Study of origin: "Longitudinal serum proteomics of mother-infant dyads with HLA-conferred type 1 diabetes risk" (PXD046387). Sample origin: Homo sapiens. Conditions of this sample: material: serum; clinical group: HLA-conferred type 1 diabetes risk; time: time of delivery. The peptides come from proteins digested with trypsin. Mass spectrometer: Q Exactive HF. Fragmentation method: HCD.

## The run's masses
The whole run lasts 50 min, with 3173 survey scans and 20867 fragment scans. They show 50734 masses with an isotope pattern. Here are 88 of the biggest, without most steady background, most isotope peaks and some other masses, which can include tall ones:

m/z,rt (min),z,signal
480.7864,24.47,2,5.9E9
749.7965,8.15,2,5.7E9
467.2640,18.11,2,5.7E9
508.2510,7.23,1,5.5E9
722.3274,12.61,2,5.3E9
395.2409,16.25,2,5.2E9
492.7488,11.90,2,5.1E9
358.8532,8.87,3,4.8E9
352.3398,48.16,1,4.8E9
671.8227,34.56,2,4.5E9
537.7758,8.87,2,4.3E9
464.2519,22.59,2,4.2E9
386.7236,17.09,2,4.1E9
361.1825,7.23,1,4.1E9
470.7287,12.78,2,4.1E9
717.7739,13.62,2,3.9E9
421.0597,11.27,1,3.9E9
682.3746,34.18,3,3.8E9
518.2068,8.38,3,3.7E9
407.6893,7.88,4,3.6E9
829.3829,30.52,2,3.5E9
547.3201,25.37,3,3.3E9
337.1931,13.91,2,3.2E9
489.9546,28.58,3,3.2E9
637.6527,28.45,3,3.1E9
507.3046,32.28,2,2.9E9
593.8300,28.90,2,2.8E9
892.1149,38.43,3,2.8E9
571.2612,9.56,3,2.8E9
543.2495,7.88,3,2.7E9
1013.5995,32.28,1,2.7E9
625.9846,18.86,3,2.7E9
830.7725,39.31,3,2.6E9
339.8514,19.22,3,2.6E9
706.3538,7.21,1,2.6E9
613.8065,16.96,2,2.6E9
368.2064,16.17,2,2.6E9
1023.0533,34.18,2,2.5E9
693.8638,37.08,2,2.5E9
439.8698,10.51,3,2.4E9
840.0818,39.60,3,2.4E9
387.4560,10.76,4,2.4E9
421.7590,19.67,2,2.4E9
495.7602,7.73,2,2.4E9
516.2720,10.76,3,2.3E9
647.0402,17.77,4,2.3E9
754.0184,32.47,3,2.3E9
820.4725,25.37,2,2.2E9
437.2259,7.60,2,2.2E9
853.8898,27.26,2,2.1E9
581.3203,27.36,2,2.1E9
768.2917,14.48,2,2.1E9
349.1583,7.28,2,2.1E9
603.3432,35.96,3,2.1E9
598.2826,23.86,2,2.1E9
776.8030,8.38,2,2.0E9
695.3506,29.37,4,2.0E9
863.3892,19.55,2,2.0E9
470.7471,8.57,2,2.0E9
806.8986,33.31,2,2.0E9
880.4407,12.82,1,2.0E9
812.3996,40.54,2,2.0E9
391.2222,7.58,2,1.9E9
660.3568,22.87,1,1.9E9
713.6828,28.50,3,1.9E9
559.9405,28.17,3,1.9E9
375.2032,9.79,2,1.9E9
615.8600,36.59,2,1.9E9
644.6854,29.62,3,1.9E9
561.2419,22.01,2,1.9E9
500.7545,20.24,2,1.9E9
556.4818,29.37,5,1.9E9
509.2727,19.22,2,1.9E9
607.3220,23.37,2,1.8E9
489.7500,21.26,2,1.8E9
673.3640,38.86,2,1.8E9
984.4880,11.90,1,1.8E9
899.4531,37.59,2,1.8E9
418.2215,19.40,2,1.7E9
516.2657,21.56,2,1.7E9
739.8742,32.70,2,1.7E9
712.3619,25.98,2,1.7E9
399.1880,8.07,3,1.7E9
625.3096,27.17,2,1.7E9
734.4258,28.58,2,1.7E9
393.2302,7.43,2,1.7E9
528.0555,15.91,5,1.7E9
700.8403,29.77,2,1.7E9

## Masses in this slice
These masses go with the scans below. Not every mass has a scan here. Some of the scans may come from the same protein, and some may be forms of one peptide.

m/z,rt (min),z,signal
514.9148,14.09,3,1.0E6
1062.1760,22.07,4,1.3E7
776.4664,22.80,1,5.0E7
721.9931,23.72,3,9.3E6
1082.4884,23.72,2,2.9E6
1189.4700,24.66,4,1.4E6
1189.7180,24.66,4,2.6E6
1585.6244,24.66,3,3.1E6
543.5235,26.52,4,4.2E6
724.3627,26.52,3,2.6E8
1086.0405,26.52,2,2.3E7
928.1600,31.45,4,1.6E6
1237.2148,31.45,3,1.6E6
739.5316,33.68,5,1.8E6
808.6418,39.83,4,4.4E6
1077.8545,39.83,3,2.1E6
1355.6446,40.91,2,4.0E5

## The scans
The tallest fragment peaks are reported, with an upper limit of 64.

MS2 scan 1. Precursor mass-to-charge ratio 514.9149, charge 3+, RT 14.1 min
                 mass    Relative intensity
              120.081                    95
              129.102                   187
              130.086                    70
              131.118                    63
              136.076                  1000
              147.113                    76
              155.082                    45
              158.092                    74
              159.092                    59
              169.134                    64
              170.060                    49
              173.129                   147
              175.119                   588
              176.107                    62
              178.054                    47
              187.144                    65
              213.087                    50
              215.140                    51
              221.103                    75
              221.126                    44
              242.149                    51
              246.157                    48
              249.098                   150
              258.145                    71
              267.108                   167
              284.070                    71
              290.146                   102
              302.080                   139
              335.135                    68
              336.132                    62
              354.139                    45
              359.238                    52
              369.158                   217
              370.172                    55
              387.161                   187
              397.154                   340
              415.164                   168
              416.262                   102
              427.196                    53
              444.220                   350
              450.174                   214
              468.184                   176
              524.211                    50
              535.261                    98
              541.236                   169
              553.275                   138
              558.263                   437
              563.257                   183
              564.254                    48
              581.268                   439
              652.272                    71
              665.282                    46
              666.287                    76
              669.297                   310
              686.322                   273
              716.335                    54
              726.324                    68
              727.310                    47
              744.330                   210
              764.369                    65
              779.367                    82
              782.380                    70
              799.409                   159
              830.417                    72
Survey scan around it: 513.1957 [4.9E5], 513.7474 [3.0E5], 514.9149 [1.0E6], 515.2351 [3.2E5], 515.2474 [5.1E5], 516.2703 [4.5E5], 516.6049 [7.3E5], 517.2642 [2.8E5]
Assigned peaks:
136.08,imm Y
155.08,internal-GP
158.09,y1-17
175.12,y1
213.09,internal-PD
242.15,internal-LQ
249.10,b2-18
267.11,b2
290.15,y2
336.13,b3-18
354.14,b3
370.17,y3-17
427.20,y4-17
444.22,y4
450.17,b4-18
468.18,b4
541.24,y5-17
553.28,a5
558.26,y5
563.26,b5-18
581.27,b5
669.30,y6-17
686.32,y6
716.34,a6
726.32,b6-18
727.31,b6-17
744.33,b6
782.38,y7-17
799.41,y7
What it could be:
* EHSNIYLQNGPDR: secure
Source protein: Ceruloplasmin (CP, P00450)

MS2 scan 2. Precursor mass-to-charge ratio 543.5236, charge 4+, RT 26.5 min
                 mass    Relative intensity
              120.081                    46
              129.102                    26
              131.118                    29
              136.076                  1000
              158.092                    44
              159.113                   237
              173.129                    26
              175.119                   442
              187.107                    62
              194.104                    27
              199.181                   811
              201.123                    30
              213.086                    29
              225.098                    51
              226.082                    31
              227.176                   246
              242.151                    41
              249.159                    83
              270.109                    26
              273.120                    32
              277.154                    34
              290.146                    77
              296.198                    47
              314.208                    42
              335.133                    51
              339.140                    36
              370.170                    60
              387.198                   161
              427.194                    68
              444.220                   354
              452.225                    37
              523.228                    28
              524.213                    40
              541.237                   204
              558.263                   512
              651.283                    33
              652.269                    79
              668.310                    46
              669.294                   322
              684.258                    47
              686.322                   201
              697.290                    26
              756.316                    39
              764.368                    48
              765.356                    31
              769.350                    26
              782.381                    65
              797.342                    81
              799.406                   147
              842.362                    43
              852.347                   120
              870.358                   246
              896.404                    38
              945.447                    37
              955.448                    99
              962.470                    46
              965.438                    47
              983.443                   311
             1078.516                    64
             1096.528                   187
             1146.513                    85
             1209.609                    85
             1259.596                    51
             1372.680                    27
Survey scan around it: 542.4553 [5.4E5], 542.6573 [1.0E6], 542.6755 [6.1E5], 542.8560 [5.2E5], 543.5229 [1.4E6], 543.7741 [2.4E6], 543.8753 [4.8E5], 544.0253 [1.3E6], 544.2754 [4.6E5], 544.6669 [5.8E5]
Against scan 1, this peptide measures about 628.34 Da heavier. The peaks in common include scan 1's y1, y2, y4, y5, y6 and y7. Moved by the same mass: scan 1's b4 to 1096.53 (b10 here), b5 to 1209.61 (b11 here), b6 to 1372.68 (b12 here).
Assigned peaks:
136.08,imm Y
158.09,y1-17
159.11,internal-SV-28
173.13,internal-IS-28
175.12,y1
187.11,internal-SV
194.10,y3^2
199.18,a2
201.12,internal-IS
213.09,internal-PD
225.10,internal-HS
227.18,b2
242.15,internal-LQ
249.16,internal-IY-28
270.11,internal-GPD
273.12,y2-17
277.15,internal-IY
290.15,y2
296.20,b3-18
314.21,b3
339.14,internal-HSN
370.17,y3-17
387.20,y3
427.19,y4-17
444.22,y4
452.23,internal-HSNI
541.24,y5-17
558.26,y5
668.31,y6-18
669.29,y6-17
686.32,y6
782.38,y7-17
799.41,y7
945.45,y8-17
962.47,y8
1078.52,b10-18
1096.53,b10
1209.61,b11
1259.60,y11-17
1372.68,b12
What it could be:
* LISVDTEHSNIYLQNGPDR: secure
Source protein: Ceruloplasmin (CP, P00450)

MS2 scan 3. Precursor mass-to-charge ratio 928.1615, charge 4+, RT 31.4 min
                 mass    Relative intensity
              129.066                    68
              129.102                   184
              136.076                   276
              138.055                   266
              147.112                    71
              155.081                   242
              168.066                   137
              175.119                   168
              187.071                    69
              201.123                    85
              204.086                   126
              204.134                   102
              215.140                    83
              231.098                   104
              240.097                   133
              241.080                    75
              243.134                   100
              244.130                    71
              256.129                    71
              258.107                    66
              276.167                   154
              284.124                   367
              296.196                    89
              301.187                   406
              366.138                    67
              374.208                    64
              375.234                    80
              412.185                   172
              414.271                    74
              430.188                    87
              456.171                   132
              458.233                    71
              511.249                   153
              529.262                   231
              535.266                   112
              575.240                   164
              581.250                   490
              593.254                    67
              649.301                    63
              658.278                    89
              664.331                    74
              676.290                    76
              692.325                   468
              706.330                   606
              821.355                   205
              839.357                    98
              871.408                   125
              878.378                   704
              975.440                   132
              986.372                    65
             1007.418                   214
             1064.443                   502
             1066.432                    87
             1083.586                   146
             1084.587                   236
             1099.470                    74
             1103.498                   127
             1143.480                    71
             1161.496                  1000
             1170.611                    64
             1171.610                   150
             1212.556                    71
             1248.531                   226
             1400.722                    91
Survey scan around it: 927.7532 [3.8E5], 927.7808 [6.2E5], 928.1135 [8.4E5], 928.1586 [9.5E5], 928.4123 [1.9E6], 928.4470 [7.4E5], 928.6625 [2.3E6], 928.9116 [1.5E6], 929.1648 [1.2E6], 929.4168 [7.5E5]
Assigned peaks:
136.08,imm Y
155.08,internal-PG
175.12,y1
187.07,b2
201.12,internal-VT
231.10,internal-TE
240.10,internal-EQ-18
244.13,internal-DK
256.13,b5-18^2
258.11,internal-EQ
276.17,y2
284.12,internal-PGE
374.21,internal-M(+15.99)LL
375.23,y3
412.19,b4-18
456.17,internal-PGEGD
511.25,b5-18
529.26,b5
535.27,y4
581.25,y11^2
649.30,y5
664.33,a6
676.29,internal-PGEQYT
692.33,b6
706.33,y6
821.36,y7
839.36,b14^2
878.38,y8
975.44,b9
1007.42,y9
1064.44,y10
1103.50,b10
1143.48,y11-18
1161.50,y11
1248.53,y12
What it could be:
* ADDKVYPGEQYTYM(+15.99)LLATEEQSPGEGDGNC(+57.02)VTR: secure
Source protein: Ceruloplasmin (CP, P00450)

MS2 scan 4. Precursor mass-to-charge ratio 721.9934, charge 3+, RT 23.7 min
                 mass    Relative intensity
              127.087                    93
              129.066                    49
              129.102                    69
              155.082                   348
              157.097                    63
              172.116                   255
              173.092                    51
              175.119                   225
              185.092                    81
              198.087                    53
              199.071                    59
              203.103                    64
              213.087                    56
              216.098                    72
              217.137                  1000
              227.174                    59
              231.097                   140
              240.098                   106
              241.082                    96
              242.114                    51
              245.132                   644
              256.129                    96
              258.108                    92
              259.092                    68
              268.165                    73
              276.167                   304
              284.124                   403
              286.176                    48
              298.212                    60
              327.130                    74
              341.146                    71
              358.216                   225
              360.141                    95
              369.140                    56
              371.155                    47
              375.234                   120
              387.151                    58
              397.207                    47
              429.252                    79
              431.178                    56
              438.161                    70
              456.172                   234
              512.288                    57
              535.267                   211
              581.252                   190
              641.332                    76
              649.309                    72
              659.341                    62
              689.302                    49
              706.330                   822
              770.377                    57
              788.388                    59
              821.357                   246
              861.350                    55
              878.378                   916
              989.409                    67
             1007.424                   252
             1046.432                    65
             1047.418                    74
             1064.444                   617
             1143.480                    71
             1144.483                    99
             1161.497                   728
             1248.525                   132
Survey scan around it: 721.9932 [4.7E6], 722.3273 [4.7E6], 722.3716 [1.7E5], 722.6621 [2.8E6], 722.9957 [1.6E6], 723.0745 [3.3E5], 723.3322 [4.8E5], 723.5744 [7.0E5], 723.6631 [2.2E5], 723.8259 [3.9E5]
Relative to scan 3, the neutral mass is about 1545.66 Da lighter. Shared peaks include scan 3's y6, y7, y8, y9, y10, y11, y11^2 and y12.
Assigned peaks:
127.09,internal-PG-28
155.08,internal-PG
157.10,internal-SP-28
173.09,internal-AT
175.12,y1
185.09,internal-SP
198.09,internal-QS-18
203.10,internal-TE-28
213.09,internal-TE-18
216.10,internal-QS
217.14,a2
227.17,internal-LL
231.10,internal-TE
240.10,internal-EQ-18
241.08,internal-EE-18
242.11,internal-SPG
245.13,b2
258.11,internal-EQ
259.09,internal-EE
268.17,internal-LAT-18
276.17,y2
284.12,internal-PGE
286.18,internal-LAT
298.21,internal-LLA
341.15,internal-PGEG
358.22,b3
360.14,internal-TEE
369.14,internal-EEQ-18
371.16,internal-SPGE
375.23,y3
387.15,internal-EEQ
429.25,b4
431.18,y8-17^2
456.17,internal-PGEGD
512.29,b5-18
535.27,y4
581.25,y11^2
641.33,b6-18
649.31,y5
659.34,b6
689.30,y6-17
706.33,y6
770.38,b7-18
788.39,b7
821.36,y7
861.35,y8-17
878.38,y8
989.41,y9-18
1007.42,y9
1046.43,y10-18
1047.42,y10-17
1064.44,y10
1143.48,y11-18
1144.48,y11-18 M+1
1161.50,y11
1248.53,y12
What it could be:
* MLLATEEQSPGEGDGNC(+57.02)VTR: secure
Source protein: Ceruloplasmin (CP, P00450)

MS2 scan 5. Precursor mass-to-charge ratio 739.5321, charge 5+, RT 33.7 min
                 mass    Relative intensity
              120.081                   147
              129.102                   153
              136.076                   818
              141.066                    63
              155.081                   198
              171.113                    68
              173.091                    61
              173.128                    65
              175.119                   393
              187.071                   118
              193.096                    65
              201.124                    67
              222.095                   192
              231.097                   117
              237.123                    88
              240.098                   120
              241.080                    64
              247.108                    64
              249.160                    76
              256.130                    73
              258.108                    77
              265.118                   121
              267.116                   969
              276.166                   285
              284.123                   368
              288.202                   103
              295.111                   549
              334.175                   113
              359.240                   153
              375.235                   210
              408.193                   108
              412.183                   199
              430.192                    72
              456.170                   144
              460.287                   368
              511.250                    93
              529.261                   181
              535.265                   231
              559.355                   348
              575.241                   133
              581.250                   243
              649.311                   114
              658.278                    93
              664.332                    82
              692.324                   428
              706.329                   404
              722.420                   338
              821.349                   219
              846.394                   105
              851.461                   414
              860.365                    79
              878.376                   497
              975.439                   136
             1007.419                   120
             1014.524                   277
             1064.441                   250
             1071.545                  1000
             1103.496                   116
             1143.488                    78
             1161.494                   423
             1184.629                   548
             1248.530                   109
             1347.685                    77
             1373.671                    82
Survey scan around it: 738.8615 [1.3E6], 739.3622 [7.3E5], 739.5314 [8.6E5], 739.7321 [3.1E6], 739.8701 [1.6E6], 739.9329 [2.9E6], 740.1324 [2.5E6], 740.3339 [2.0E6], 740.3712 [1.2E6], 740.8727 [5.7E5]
Compared with scan 3, the neutral mass is about 15.99 Da lighter. The peaks in common include scan 3's y6, y7, y8, y9, y10, y11, y11^2 and y12.
Assigned peaks:
136.08,imm Y
155.08,internal-PG
173.09,internal-AT
173.13,internal-VT-28
175.12,y1
187.07,b2
201.12,internal-VT
231.10,internal-TE
237.12,internal-YT-28
240.10,internal-EQ-18
247.11,internal-YT-18
256.13,b5-18^2
258.11,internal-EQ
265.12,internal-YT
276.17,y2
284.12,internal-PGE
375.24,y3
412.18,b4-18
430.19,b4
456.17,internal-PGEGD
511.25,b5-18
529.26,b5
535.27,y4
581.25,y11^2
649.31,y5
664.33,a6
692.32,b6
706.33,y6
821.35,y7
846.39,b8
860.37,y8-18
878.38,y8
975.44,b9
1007.42,y9
1064.44,y10
1103.50,b10
1143.49,y11-18
1161.49,y11
1248.53,y12
What it could be:
* ADDKVYPGEQYTYMLLATEEQSPGEGDGNC(+57.02)VTR: secure
Source protein: Ceruloplasmin (CP, P00450)
Apparently also in the isolation window: MYLGYEYVTAIR (2+, m/z 739.87): y2 288.20, b2 295.11, y3 359.24, b3 408.19, y4 460.29, y5 559.36, y6 722.42, y7 851.46, y8 1014.52, y9 1071.55, y10 1184.63, y11 1347.69

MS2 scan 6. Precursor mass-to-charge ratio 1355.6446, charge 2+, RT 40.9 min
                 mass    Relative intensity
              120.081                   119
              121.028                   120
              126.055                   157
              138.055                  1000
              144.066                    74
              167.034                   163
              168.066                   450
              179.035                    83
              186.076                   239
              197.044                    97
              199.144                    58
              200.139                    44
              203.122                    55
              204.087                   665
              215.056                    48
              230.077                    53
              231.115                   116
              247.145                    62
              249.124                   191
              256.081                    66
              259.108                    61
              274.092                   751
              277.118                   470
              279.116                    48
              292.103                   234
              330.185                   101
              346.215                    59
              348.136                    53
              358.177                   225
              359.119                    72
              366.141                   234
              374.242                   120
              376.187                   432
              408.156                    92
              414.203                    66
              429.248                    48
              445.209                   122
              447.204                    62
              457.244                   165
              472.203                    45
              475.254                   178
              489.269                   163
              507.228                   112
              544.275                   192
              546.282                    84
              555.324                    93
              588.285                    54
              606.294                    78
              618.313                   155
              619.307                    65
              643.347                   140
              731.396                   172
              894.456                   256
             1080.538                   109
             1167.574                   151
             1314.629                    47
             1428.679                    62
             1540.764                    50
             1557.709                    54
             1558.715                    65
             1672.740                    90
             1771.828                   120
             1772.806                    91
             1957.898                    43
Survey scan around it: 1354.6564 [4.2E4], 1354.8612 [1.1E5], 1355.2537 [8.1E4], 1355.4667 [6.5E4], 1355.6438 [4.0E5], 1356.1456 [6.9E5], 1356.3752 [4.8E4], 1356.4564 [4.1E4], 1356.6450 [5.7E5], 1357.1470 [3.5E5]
Assigned peaks:
120.08,imm F
249.12,a2
259.11,b2-18
277.12,b2
330.19,internal-VVM
346.22,internal-FVV
358.18,b3-18
359.12,internal-DEN
374.24,y3
376.19,b3
457.24,b4-18
472.20,internal-LEDN
475.25,b4
489.27,y4
588.29,b5-18
606.29,b5
618.31,y5
731.40,y6
894.46,y7
1080.54,y8
1167.57,y9
1314.63,y10
1428.68,y11
1557.71,y12
1558.72,y12 M+1
1672.74,y13
1771.83,y14
1957.90,y16
What it could be:
* EFVVMFSVVDENFSWYLEDNIK: secure
Source protein: Ceruloplasmin (CP, P00450)

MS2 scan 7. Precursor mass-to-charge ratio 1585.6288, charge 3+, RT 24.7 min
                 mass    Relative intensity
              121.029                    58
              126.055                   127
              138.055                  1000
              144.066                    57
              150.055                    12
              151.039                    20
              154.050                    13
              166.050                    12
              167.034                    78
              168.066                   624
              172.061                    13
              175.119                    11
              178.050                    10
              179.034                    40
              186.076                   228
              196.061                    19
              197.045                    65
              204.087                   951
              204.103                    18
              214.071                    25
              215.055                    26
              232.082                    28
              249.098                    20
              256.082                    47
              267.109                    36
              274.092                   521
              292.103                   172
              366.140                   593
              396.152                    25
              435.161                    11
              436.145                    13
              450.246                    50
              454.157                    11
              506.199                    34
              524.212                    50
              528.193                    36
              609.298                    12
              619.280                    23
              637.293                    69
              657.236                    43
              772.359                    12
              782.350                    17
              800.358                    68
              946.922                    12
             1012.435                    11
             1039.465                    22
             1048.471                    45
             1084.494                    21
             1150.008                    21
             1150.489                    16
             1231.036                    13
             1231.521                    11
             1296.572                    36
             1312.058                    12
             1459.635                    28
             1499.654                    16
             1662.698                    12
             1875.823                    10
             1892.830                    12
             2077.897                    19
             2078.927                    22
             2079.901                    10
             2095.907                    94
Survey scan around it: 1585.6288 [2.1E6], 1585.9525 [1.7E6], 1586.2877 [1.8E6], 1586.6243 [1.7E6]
Assigned peaks:
138.06,ox HexNAc fragment
144.07,ox HexNAc fragment
168.07,ox HexNAc-2H2O
175.12,y1
186.08,ox HexNAc-H2O
204.09,ox HexNAc
249.10,b2-18
267.11,b2
274.09,ox NeuAc-H2O
292.10,ox NeuAc
366.14,ox HexHexNAc
396.15,b3
435.16,b4-18
450.25,y3
506.20,b5-18
524.21,b5
528.19,ox Hex2HexNAc
609.30,a6
619.28,b6-18
637.29,b6
657.24,ox HexHexNAcNeuAc
772.36,a7
782.35,b7-18
800.36,b7
946.92,Y0^2
1012.44,b9
1048.47,Y1^2
1150.01,Y2^2
1231.04,Y3^2
1312.06,Y4^2
1892.83,Y0
2095.91,Y1
What it could be:
* EHEGAIYPDN(+2861.00)TTDFQR as its M+1 isotope: probable
Source protein: Ceruloplasmin (CP, P00450)

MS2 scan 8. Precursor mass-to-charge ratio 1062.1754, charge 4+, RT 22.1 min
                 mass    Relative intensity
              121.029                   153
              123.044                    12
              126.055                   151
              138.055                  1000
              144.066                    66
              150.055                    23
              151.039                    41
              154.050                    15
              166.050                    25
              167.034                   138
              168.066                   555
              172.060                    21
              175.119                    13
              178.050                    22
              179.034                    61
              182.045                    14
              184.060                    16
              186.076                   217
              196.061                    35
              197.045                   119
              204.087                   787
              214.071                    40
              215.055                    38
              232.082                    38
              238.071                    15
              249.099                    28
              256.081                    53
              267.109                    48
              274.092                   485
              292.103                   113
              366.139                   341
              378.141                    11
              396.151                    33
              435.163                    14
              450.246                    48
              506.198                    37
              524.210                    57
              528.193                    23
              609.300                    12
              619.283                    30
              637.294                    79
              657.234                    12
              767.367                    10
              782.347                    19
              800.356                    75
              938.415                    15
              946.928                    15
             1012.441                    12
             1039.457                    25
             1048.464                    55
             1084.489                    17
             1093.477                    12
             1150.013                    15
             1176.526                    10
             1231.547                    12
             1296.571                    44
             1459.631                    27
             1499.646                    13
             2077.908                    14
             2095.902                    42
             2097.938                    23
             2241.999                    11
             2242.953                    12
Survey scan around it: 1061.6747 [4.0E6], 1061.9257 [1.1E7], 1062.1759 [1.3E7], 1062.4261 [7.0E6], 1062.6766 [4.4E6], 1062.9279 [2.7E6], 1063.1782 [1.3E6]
Assigned peaks:
138.06,ox HexNAc fragment
144.07,ox HexNAc fragment
168.07,ox HexNAc-2H2O
175.12,y1
186.08,ox HexNAc-H2O
204.09,ox HexNAc
249.10,b2-18
267.11,b2
274.09,ox NeuAc-H2O
292.10,ox NeuAc
366.14,ox HexHexNAc
378.14,b3-18
396.15,b3
435.16,b4-18
450.25,y3
506.20,b5-18
524.21,b5
528.19,ox Hex2HexNAc
609.30,a6
619.28,b6-18
637.29,b6
657.23,ox HexHexNAcNeuAc
767.37,y6
782.35,b7-18
800.36,b7
946.93,Y0^2
1012.44,b9
1048.46,Y1^2
1150.01,Y2^2
2095.90,Y1
What it could be:
* EHEGAIYPDN(+2350.83)TTDFQR as its M+2 isotope: probable
Source protein: Ceruloplasmin (CP, P00450)

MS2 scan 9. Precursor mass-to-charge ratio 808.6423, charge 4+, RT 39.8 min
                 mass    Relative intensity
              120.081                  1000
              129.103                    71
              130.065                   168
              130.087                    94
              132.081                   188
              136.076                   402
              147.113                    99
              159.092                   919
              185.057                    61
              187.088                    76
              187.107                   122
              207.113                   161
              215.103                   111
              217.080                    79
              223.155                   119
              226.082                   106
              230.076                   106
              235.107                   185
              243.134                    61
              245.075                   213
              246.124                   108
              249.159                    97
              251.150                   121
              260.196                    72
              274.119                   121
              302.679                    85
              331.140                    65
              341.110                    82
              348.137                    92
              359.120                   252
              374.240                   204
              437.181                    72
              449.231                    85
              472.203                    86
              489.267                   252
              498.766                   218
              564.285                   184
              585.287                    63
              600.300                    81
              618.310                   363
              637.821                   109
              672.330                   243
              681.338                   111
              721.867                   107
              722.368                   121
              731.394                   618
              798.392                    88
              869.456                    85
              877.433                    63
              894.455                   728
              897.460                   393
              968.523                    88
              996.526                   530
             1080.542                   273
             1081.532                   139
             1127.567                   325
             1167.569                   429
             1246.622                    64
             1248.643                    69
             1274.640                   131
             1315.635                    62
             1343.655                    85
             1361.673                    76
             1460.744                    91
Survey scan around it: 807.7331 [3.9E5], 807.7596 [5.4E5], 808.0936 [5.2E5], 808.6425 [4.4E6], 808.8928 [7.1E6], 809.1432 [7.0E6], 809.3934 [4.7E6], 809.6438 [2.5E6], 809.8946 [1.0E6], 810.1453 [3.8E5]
Compared with scan 6, the neutral mass is about 521.27 Da heavier. Recurring here: scan 6's y3, y4, y5, y6, y7, y8 and y9. Moved by the same mass: scan 6's b2 to 798.39 (b6 here), b3 to 897.46 (b7 here), b4 to 996.53 (b8 here), b5 to 1127.57 (b9 here).
Assigned peaks:
120.08,imm F
129.10,y1-18
130.09,y1-17
136.08,imm Y
147.11,y1
159.09,imm W
187.11,internal-SV
207.11,internal-FS-28
215.10,internal-VD
217.08,internal-DE-28
223.16,a2
230.08,internal-DN
235.11,internal-FS
243.13,internal-LE
245.08,internal-DE
246.12,internal-SW-28
251.15,b2
260.20,y2
274.12,internal-SW
341.11,internal-DEN-18
359.12,internal-DEN
374.24,y3
437.18,internal-SWY
449.23,b7^2
472.20,internal-LEDN
489.27,y4
498.77,b8^2
564.29,b9^2
600.30,y5-18
618.31,y5
637.82,b10^2
672.33,b11-18^2
681.34,b11^2
721.87,b12-18^2
722.37,b12-17^2
731.39,y6
798.39,b6
877.43,y7-17
894.46,y7
897.46,b7
996.53,b8
1080.54,y8
1127.57,b9
1167.57,y9
1274.64,b10
1343.66,b11-18
1361.67,b11
1460.74,b12
What it could be:
* HIDREFVVMFSVVDENFSWYLEDNIK: secure
Source protein: Ceruloplasmin (CP, P00450)

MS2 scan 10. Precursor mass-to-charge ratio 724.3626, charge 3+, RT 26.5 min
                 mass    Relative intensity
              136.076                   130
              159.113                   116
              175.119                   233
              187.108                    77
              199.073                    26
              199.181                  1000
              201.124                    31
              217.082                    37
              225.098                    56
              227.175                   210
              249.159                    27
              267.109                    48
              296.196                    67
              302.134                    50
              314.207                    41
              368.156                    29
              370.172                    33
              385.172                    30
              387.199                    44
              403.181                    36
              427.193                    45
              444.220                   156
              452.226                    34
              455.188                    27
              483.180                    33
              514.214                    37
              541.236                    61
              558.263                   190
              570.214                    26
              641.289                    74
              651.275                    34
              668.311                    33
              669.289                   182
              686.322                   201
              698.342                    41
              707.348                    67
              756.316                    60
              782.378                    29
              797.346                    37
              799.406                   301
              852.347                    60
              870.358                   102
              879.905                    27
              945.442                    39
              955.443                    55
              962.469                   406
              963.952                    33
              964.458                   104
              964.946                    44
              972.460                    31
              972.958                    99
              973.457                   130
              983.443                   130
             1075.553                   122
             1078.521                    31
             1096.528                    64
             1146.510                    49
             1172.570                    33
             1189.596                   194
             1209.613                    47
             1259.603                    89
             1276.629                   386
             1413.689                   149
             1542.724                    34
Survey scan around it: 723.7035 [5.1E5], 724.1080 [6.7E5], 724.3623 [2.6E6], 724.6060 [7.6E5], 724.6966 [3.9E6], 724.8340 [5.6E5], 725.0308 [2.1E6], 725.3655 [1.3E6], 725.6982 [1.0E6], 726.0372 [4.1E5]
Same neutral mass as scan 2, at another charge and at about the same time. Shared peaks include scan 2's b11, y1, y3, y4, y5, y6, y7 and y8.
Assigned peaks:
136.08,imm Y
159.11,internal-SV-28
175.12,y1
187.11,internal-SV
199.07,internal-DT-18
199.18,a2
201.12,internal-IS
217.08,internal-DT
225.10,internal-HS
227.18,b2
267.11,internal-EH
296.20,b3-18
302.13,internal-SVD
314.21,b3
368.16,internal-TEH
370.17,y3-17
387.20,y3
403.18,internal-SVDT
427.19,y4-17
444.22,y4
452.23,internal-HSNI
455.19,internal-TEHS
483.18,internal-DTEH
541.24,y5-17
558.26,y5
668.31,y6-18
669.29,y6-17
686.32,y6
698.34,y12-18^2
707.35,y12^2
782.38,y7-17
799.41,y7
879.91,y15^2
945.44,y8-17
962.47,y8
963.95,y17-18^2
972.96,y17^2
973.46,y17^2 M+1
1075.55,y9
1078.52,b10-18
1096.53,b10
1172.57,y10-17
1189.60,y10
1209.61,b11
1259.60,y11-17
1276.63,y11
1413.69,y12
1542.72,y13
What it could be:
* LISVDTEHSNIYLQNGPDR: secure
Source protein: Ceruloplasmin (CP, P00450)

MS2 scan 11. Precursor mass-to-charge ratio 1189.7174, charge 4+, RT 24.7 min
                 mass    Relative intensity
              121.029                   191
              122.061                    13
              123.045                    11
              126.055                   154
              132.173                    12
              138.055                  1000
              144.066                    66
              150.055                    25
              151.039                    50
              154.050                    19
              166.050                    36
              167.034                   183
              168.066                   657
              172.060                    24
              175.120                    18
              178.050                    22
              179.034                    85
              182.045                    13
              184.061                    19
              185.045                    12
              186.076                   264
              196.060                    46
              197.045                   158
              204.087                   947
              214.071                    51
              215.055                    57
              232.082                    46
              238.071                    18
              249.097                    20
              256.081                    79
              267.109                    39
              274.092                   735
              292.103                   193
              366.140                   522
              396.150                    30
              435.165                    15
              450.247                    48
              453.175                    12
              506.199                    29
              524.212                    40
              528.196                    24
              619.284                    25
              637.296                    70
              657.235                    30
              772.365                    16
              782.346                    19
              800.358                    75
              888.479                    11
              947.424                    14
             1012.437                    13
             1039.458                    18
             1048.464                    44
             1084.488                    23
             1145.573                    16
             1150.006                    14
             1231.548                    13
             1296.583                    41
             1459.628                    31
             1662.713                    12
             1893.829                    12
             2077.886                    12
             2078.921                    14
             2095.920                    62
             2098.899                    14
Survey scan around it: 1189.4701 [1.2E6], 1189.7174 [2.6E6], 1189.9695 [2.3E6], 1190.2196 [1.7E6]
Assigned peaks:
138.06,ox HexNAc fragment
144.07,ox HexNAc fragment
168.07,ox HexNAc-2H2O
175.12,y1
186.08,ox HexNAc-H2O
204.09,ox HexNAc
249.10,b2-18
267.11,b2
274.09,ox NeuAc-H2O
292.10,ox NeuAc
366.14,ox HexHexNAc
396.15,b3
435.17,b4-18
450.25,y3
453.18,b4
506.20,b5-18
524.21,b5
528.20,ox Hex2HexNAc
619.28,b6-18
637.30,b6
657.24,ox HexHexNAcNeuAc
772.37,a7
782.35,b7-18
800.36,b7
1012.44,b9
1048.46,Y1^2
1150.01,Y2^2
2095.92,Y1
What it could be:
* EHEGAIYPDN(+2861.00)TTDFQR as its M+2 isotope: probable
Source protein: Ceruloplasmin (CP, P00450)

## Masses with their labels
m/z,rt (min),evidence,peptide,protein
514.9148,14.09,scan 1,EHSNIYLQNGPDR,CP
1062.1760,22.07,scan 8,EHEGAIYPDN(+2350.83)TTDFQR as its M+2 isotope,CP
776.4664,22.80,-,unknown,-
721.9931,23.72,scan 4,MLLATEEQSPGEGDGNC(+57.02)VTR,CP
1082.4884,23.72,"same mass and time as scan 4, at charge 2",MLLATEEQSPGEGDGNC(+57.02)VTR,CP
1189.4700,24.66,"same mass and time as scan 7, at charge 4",EHEGAIYPDN(+2861.00)TTDFQR as its M+1 isotope,CP
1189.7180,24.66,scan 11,EHEGAIYPDN(+2861.00)TTDFQR as its M+2 isotope,CP
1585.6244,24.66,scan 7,EHEGAIYPDN(+2861.00)TTDFQR as its M+1 isotope,CP
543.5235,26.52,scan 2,LISVDTEHSNIYLQNGPDR,CP
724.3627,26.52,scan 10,LISVDTEHSNIYLQNGPDR,CP
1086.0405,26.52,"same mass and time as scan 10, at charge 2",LISVDTEHSNIYLQNGPDR,CP
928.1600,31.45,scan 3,ADDKVYPGEQYTYM(+15.99)LLATEEQSPGEGDGNC(+57.02)VTR,CP
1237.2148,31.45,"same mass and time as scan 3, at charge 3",ADDKVYPGEQYTYM(+15.99)LLATEEQSPGEGDGNC(+57.02)VTR,CP
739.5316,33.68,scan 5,ADDKVYPGEQYTYMLLATEEQSPGEGDGNC(+57.02)VTR,CP
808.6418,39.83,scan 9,HIDREFVVMFSVVDENFSWYLEDNIK,CP
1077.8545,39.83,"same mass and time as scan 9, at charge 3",HIDREFVVMFSVVDENFSWYLEDNIK,CP
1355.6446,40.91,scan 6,EFVVMFSVVDENFSWYLEDNIK,CP

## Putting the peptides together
- Scans 1, 2, 3, 4, 5, 6, 7, 8, 9, 10 and 11: 7 peptides of Ceruloplasmin (CP, P00450). These scans cover residues 44-62, 129-177 and 212-237 of its 1065 residues.